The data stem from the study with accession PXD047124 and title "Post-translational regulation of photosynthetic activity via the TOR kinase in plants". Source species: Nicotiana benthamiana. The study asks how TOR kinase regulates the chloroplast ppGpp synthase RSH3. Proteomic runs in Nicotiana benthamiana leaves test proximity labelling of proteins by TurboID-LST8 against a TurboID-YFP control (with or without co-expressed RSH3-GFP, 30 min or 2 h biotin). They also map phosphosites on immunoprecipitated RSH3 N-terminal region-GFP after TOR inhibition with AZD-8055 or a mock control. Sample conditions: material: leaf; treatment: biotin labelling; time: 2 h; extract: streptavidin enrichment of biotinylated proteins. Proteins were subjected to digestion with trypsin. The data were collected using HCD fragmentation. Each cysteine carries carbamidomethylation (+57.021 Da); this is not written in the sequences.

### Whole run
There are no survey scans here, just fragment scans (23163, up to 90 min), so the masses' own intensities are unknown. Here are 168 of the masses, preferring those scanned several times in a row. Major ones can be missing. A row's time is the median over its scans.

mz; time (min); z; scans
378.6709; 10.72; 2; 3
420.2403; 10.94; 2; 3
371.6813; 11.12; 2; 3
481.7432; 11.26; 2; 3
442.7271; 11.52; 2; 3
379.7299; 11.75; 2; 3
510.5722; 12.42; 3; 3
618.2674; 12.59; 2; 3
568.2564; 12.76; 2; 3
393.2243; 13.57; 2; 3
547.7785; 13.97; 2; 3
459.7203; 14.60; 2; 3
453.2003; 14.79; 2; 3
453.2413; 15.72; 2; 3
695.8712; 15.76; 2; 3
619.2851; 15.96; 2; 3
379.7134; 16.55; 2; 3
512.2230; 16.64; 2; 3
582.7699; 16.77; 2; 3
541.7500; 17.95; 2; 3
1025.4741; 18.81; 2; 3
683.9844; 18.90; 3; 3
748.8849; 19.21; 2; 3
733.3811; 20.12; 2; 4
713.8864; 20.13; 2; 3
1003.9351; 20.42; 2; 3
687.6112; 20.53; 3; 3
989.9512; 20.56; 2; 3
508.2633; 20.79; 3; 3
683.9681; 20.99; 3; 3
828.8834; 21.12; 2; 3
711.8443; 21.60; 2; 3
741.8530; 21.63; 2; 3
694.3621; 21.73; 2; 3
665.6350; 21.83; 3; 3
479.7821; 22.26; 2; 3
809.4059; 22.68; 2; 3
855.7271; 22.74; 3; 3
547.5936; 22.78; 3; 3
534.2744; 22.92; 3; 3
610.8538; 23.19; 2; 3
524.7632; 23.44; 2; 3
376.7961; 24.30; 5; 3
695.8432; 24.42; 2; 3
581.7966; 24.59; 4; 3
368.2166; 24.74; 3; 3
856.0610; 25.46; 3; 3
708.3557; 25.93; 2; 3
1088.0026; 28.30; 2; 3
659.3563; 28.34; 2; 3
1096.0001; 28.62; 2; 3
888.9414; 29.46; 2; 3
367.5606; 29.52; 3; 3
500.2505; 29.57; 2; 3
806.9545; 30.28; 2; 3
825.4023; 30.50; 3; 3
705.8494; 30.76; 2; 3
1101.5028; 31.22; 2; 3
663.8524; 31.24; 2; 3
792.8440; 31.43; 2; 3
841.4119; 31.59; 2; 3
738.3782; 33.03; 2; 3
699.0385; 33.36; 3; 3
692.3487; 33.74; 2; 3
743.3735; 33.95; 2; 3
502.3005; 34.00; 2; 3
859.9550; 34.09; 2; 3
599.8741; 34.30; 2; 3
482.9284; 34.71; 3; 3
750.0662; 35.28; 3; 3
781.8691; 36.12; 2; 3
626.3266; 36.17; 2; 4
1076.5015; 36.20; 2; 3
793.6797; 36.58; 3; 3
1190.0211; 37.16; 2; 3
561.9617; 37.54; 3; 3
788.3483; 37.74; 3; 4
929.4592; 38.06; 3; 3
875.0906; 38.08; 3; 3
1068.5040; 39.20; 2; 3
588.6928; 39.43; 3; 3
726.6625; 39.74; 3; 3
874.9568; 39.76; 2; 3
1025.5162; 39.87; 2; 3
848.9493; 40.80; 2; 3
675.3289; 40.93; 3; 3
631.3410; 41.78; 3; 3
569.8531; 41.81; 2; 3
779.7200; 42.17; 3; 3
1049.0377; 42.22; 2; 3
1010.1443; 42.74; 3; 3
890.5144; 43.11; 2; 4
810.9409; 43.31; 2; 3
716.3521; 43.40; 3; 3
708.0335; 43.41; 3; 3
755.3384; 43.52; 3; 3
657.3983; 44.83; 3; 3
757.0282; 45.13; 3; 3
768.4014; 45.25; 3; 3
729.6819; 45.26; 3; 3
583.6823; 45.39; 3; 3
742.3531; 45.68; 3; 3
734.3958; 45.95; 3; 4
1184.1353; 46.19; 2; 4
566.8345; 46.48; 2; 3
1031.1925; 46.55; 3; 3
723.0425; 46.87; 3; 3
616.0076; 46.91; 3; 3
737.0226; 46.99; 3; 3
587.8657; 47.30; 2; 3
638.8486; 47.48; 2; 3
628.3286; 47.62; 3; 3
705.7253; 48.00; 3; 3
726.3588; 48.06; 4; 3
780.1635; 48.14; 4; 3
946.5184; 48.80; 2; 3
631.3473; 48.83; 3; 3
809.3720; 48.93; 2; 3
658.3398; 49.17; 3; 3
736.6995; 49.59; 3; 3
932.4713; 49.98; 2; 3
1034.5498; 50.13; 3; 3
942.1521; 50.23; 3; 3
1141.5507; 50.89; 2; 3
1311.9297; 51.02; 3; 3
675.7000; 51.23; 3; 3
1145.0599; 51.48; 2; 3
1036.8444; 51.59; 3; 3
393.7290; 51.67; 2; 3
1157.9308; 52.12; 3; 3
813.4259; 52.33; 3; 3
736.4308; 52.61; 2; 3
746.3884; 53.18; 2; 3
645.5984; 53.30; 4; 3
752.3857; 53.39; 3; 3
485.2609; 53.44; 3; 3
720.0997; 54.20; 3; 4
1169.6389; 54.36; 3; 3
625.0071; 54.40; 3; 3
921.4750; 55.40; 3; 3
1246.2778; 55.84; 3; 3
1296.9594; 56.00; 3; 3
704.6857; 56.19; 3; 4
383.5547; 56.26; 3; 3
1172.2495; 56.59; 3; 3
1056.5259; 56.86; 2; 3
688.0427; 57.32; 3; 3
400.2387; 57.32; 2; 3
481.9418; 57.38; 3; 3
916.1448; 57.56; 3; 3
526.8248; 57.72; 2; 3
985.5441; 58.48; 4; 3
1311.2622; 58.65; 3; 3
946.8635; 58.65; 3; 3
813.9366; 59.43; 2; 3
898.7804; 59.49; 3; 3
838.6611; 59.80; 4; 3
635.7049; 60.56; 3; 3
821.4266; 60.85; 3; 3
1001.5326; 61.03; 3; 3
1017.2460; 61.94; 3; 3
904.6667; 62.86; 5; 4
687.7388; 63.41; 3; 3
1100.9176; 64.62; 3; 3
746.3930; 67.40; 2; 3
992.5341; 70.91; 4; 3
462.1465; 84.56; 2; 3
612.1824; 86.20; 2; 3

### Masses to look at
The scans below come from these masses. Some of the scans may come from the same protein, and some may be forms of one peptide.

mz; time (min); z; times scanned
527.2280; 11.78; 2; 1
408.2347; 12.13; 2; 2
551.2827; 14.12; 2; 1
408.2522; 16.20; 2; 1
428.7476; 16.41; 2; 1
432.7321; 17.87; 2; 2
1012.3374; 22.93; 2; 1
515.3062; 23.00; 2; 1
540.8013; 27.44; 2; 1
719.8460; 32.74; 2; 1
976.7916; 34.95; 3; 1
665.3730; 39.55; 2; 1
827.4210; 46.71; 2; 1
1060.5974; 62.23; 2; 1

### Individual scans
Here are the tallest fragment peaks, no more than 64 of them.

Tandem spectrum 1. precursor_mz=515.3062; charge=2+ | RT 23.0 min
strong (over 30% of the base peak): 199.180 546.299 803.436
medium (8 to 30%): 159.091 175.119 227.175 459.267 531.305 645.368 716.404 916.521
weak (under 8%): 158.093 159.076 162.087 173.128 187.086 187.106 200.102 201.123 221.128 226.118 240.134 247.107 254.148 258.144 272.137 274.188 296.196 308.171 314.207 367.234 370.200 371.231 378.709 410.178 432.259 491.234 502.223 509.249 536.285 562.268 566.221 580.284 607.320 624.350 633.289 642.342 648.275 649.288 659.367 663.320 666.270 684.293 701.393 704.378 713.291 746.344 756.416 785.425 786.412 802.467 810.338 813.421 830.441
Peptide call: LLSAVSGLNR (0.99)
Annotation:
803.44 y8
199.18 a2
546.30 y5
645.37 y6
227.18 b2
716.40 y7
175.12 y1
459.27 y4
916.52 y9
296.20 b3-H2O
314.21 b3
367.23 b4-H2O
258.14 int(SAV)
159.08 int(SA)
785.43 y8-H2O
786.41 y8-NH3
201.12 int(LS)
173.13 int(LS-CO)
371.23 int(LSAV)
187.11 int(VS)
158.09 y1-NH3
240.13 int(SAV-H2O)
272.14 y2-NH3

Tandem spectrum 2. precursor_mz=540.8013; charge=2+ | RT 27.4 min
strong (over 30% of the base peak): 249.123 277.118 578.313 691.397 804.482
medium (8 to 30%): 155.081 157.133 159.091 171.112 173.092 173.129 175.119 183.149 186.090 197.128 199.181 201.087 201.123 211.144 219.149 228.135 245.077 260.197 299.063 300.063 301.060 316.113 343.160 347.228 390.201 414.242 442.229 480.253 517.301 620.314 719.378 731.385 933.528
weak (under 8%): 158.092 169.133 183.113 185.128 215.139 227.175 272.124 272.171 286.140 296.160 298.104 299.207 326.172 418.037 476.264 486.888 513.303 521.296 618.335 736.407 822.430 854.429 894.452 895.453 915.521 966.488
Peptide call: FELIGSSSIK (0.99)
Annotation:
277.12 b2
804.48 y8
249.12 a2
578.31 y6
691.40 y7
199.18 int(LI-CO)
390.20 b3
201.12 int(SI)
173.13 int(SI-CO)
347.23 y3
933.53 y9
260.20 y2
171.11 int(IG)
915.52 y9-H2O
521.30 y5
227.18 int(LI)
183.11 int(SI-H2O)

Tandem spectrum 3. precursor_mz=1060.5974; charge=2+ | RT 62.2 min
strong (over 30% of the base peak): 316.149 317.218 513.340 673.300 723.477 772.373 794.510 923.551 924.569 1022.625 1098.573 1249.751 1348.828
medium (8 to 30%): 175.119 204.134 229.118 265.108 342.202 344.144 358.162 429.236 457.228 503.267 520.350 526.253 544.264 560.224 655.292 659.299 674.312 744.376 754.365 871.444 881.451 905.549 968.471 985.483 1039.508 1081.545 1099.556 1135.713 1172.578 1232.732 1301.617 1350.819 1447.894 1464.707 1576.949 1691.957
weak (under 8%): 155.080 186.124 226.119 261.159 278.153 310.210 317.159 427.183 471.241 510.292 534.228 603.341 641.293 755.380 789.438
Peptide call: SDLLDEVVNLVEAPLPVLGK (0.99)
Annotation:
513.34 y5
723.48 y7
1022.63 y10
923.55 y9
1348.83 y13
1249.75 y12
794.51 y8
772.37 b7
316.15 b3
1098.57 b10
673.30 b6
317.22 y3
204.13 y2
1135.71 y11
871.44 b8
429.24 b4
754.37 b7-H2O
544.26 b5
1447.89 y14
985.48 b9
1081.55 b10-NH3
905.55 y9-H2O
1576.95 y15
744.38 a7
1691.96 y16
526.25 b5-H2O
344.14 int(DEV)
520.35 int(PLPVL)
358.16 int(LDE)
655.29 b6-H2O
229.12 int(DL)
1232.73 y12-NH3
457.23 int(DLLD)
968.47 b9-NH3
342.20 int(DLL)
310.21 int(LPV)
186.12 y2-H2O

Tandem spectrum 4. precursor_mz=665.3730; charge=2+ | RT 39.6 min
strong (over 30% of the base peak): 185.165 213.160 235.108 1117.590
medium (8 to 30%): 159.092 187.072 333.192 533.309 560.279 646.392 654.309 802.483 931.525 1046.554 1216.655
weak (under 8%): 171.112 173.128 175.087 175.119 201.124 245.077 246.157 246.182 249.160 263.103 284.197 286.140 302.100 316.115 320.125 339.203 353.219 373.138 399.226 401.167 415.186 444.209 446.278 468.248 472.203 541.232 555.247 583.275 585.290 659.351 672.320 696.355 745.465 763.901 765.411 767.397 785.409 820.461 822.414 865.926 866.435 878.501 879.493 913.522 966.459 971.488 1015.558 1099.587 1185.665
Peptide call: IVADEGVLSLWK (0.99)
Annotation:
185.17 a2
1117.59 y10
213.16 b2
1046.55 y9
802.48 y7
931.53 y8
533.31 y4
646.39 y5
333.19 y2
1216.66 y11
159.09 immonium W
187.07 int(AD)
446.28 y3
585.29 b6
399.23 b4
745.47 y6
286.14 int(VAD)
284.20 b3
1099.59 y10-H2O
201.12 int(LS)
316.12 int(ADE)
171.11 int(VA)
302.10 int(DEG)
245.08 int(DE)
373.14 int(ADEG)
173.13 int(LS-CO)
913.52 y8-H2O
415.19 int(VADE)
401.17 int(DEGV)

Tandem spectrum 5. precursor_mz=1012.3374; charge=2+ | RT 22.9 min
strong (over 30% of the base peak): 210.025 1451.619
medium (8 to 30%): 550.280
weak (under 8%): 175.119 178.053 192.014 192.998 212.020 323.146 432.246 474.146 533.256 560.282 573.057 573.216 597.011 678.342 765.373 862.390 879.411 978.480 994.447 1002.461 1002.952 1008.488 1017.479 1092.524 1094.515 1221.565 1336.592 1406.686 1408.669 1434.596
Peptide call: unknown

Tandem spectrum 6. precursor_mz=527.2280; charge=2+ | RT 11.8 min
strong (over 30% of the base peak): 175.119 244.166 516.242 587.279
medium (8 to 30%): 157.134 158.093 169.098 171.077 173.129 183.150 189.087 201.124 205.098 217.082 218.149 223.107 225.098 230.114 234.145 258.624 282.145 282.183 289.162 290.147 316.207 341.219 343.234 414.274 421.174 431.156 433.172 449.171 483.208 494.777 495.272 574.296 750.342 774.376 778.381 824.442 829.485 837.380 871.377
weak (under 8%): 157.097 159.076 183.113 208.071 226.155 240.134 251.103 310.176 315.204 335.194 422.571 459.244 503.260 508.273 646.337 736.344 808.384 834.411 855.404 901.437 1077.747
Peptide call: ESSYAPEDR (0.99)
Annotation:
516.24 y4
175.12 y1
587.28 y5
837.38 y7
750.34 y6
290.15 y2
189.09 a2
217.08 b2
158.09 y1-NH3
258.62 y4^2+
449.17 b4-H2O

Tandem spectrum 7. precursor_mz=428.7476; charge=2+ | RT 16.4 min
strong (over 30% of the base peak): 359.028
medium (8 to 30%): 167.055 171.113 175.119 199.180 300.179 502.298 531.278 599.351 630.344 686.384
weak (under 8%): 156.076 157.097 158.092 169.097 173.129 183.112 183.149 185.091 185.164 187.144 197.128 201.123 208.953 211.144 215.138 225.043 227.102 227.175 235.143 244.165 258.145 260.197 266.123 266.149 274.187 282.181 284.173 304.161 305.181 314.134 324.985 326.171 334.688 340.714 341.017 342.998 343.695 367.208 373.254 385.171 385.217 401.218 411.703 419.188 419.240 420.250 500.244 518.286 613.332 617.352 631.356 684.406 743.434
Peptide call: GISPEVVR (0.99)
Annotation:
686.38 y6
599.35 y5
300.18 y5^2+
175.12 y1
171.11 b2
502.30 y4
373.25 y3
343.70 y6^2+
258.15 b3
158.09 y1-NH3
274.19 y2
314.13 int(SPE)
334.69 y6-H2O^2+
326.17 int(PEV)

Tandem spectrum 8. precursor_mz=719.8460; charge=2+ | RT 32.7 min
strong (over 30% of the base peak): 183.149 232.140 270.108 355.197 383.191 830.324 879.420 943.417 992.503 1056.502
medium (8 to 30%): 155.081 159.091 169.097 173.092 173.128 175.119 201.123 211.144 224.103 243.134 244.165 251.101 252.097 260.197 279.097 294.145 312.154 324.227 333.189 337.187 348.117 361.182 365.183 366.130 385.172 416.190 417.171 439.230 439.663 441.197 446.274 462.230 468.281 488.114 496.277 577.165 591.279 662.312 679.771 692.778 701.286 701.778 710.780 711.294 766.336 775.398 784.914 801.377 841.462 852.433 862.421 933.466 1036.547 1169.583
Peptide call: N[Deamidated]GPIILEM[Oxidation]DTYR (0.98)
Annotation:
943.42 y7
1056.50 y8
879.42 y7-CH4SO
992.50 y8-CH4SO
355.20 a4
383.19 b4
270.11 b3
468.28 a5
766.34 y6-CH4SO
175.12 y1
496.28 b5
701.29 y5
252.10 b3-H2O
365.18 b4-H2O
324.23 int(PII)
1169.58 y9
439.23 y3

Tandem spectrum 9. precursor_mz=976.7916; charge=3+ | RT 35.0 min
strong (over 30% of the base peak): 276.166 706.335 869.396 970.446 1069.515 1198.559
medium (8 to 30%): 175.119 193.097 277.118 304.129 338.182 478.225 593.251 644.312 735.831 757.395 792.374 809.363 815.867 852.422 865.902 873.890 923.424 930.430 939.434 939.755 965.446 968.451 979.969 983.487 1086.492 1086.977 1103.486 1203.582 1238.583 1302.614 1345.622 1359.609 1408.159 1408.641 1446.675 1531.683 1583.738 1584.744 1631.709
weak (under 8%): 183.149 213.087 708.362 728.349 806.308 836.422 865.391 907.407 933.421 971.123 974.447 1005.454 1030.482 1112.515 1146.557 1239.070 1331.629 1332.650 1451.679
Peptide call: IPDQFRPPSNTGSGEFEVTYIDSDTR (0.99)
Annotation:
970.45 y8
276.17 y2
1069.52 y9
869.40 y7
1198.56 y10
706.34 y6
593.25 y5
792.37 b15^2+
1345.62 y11
757.40 b6
478.23 y4
930.43 b17^2+
865.90 b16^2+
1359.61 y24^2+
1086.49 y20^2+
175.12 y1
644.31 int(PDQFR)
1531.68 y13
979.97 b18^2+
1584.74 b15 13C
277.12 int(EF)
1583.74 b15
183.15 a2
1030.48 b19^2+
971.12 prec-NH3^3+
213.09 int(PD)

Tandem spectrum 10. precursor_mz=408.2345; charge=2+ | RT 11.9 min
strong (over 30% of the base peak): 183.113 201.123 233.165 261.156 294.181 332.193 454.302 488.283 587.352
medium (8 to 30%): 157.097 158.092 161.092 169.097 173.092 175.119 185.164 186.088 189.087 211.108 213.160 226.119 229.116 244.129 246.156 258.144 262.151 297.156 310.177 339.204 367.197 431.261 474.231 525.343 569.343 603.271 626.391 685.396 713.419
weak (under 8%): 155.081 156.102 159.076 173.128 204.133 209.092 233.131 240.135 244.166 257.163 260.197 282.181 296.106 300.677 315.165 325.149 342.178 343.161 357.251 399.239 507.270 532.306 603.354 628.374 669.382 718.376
Peptide call: EVVGVANK (0.90)
Annotation:
488.28 y5
201.12 a2
587.35 y6
332.19 y3
261.16 y2
294.18 y6^2+
229.12 b2
431.26 y4
157.10 int(VG)
310.18 b3-H2O
367.20 b4-H2O
158.09 int(AN-CO)
244.13 y2-NH3
211.11 b2-H2O
186.09 int(AN)
342.18 int(GVAN)
315.17 y3-NH3

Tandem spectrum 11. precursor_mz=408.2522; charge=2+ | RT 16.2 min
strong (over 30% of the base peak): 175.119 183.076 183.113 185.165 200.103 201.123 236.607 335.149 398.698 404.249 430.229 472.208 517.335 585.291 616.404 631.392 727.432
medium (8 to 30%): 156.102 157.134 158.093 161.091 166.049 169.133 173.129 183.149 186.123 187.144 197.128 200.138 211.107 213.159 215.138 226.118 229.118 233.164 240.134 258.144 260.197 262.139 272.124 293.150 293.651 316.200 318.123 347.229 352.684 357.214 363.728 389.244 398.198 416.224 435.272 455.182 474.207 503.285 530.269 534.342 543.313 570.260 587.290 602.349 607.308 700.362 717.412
Peptide call: AQVIGSLK (0.90)
Annotation:
616.40 y6
200.10 b2
404.25 y4
517.34 y5
183.08 b2-NH3
727.43 y7-NH3
260.20 y2
363.73 y7-H2O^2+
240.13 int(IGS-H2O)
258.14 int(IGS)
347.23 y3
357.21 int(VIGS)

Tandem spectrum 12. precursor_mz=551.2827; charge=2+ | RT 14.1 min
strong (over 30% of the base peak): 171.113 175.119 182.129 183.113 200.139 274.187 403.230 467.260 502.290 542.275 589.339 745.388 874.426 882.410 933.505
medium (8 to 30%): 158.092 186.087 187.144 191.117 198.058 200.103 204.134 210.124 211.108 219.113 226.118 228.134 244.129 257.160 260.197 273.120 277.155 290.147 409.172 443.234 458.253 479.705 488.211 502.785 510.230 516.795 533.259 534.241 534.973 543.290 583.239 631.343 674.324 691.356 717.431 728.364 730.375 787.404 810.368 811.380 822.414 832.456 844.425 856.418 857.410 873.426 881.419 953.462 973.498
Peptide call: QVENEVEVR (0.99)
Annotation:
874.43 y7
175.12 y1
542.28 prec-H2O^2+
200.14 a2
274.19 y2
745.39 y6
403.23 y3
631.34 y5
210.12 b2-H2O
211.11 b2-NH3
158.09 y1-NH3
810.37 b7-H2O
856.42 y7-H2O
583.24 b5-NH3
257.16 y2-NH3
973.50 y8
228.13 b2
728.36 y6-NH3

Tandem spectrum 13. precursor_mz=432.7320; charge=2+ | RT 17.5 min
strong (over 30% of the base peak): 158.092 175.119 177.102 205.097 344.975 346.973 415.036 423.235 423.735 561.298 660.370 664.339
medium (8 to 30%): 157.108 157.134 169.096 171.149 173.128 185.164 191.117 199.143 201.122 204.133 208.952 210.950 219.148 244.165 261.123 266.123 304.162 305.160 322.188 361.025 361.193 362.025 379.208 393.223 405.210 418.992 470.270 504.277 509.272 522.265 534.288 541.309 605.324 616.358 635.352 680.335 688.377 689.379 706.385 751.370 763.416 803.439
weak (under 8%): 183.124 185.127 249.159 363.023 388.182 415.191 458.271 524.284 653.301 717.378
Peptide call: GFVGVTER (0.99)
Annotation:
561.30 b6
175.12 y1
660.37 y6
177.10 a2
423.74 prec-H2O^2+
158.09 y1-NH3
205.10 b2
405.21 y3
504.28 y4
157.11 y1-H2O
304.16 b3
361.19 b4
388.18 y3-NH3
Looks chimeric with: RALEAFR [z=2] - y2 322.19, y3 393.22, b4 470.27, y4 522.27, b5 541.31, y5 635.35, b6 688.38, y6 706.39

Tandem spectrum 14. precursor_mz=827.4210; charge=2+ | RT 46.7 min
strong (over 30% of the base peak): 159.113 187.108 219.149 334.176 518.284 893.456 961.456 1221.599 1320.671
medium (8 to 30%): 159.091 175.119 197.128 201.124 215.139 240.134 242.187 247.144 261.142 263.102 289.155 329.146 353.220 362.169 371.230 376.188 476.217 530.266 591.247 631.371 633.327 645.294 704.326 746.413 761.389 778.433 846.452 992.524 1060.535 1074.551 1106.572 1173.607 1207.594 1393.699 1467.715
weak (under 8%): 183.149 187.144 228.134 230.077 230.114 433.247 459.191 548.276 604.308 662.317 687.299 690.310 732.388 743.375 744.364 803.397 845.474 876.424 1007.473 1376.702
Peptide call: SVFVDNVDFLKELE (0.99)
Annotation:
159.11 a2
334.18 b3
187.11 b2
518.28 y4
219.15 int(VF-CO)
1221.60 y10
1320.67 y11
893.46 y7
1467.72 y12
362.17 int(FVD)
631.37 y5
1106.57 y9
778.43 y6
247.14 int(VF)
1393.70 b12
261.14 y2
992.52 y8
371.23 int(LKE)
376.19 int(DFL)
329.15 int(VDN)
476.22 int(FVDN)
530.27 b5-H2O
645.29 b6-NH3
353.22 int(LKE-H2O)
761.39 b7
263.10 int(DF)
242.19 int(LK)
433.25 b4
230.08 int(DN)
662.32 b6
548.28 b5
876.42 b8
744.36 b7-NH3
743.38 b7-H2O

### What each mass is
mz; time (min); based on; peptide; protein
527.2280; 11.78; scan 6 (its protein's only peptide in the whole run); ESSYAPEDR; rpoB (rests on one peptide)
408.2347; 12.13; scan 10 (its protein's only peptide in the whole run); EVVGVANK; CASP-like protein (A0A1U7YPP5) (rests on one peptide)
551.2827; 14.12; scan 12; QVENEVEVR; Glycine--tRNA ligase, chloroplastic/mitochondrial 2 isoform X1 (A0AC58TCG2)
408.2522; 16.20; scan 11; AQVIGSLK; HBP1
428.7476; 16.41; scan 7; GISPEVVR; Glycine--tRNA ligase, chloroplastic/mitochondrial 2 isoform X1 (A0AC58TCG2)
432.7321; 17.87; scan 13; GFVGVTER; Glycine--tRNA ligase, chloroplastic/mitochondrial 2 isoform X1 (A0AC58TCG2)
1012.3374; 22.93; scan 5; unknown; -
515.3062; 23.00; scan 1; LLSAVSGLNR; a variant or close relative of HBP1
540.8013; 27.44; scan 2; FELIGSSSIK; HBP1
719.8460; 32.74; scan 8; N[Deamidated]GPIILEM[Oxidation]DTYR; Pyruvate dehydrogenase E1 component subunit alpha (A0A1U7XB99)
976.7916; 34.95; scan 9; IPDQFRPPSNTGSGEFEVTYIDSDTR; HBP1
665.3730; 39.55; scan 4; IVADEGVLSLWK; a variant or close relative of dtc1
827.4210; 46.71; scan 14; SVFVDNVDFLKELE; lactoylglutathione lyase (A0A1U7VF87)
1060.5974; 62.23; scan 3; SDLLDEVVNLVEAPLPVLGK; Glycine--tRNA ligase, chloroplastic/mitochondrial 2 isoform X1 (A0AC58TCG2)

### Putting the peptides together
- Scans 1, 2, 9 and 11: 4 peptides of Harpin binding protein 1 (HBP1, E0X584, Nicotiana benthamiana) or of its close relatives.
- Scans 3, 7, 12 and 13: 4 peptides of Glycine--tRNA ligase, chloroplastic/mitochondrial 2 isoform X1 (LOC107830076, A0AC58TCG2, Nicotiana tabacum). These scans cover residues 319-326, 444-452, 622-641 and 918-925 of its 1066 residues.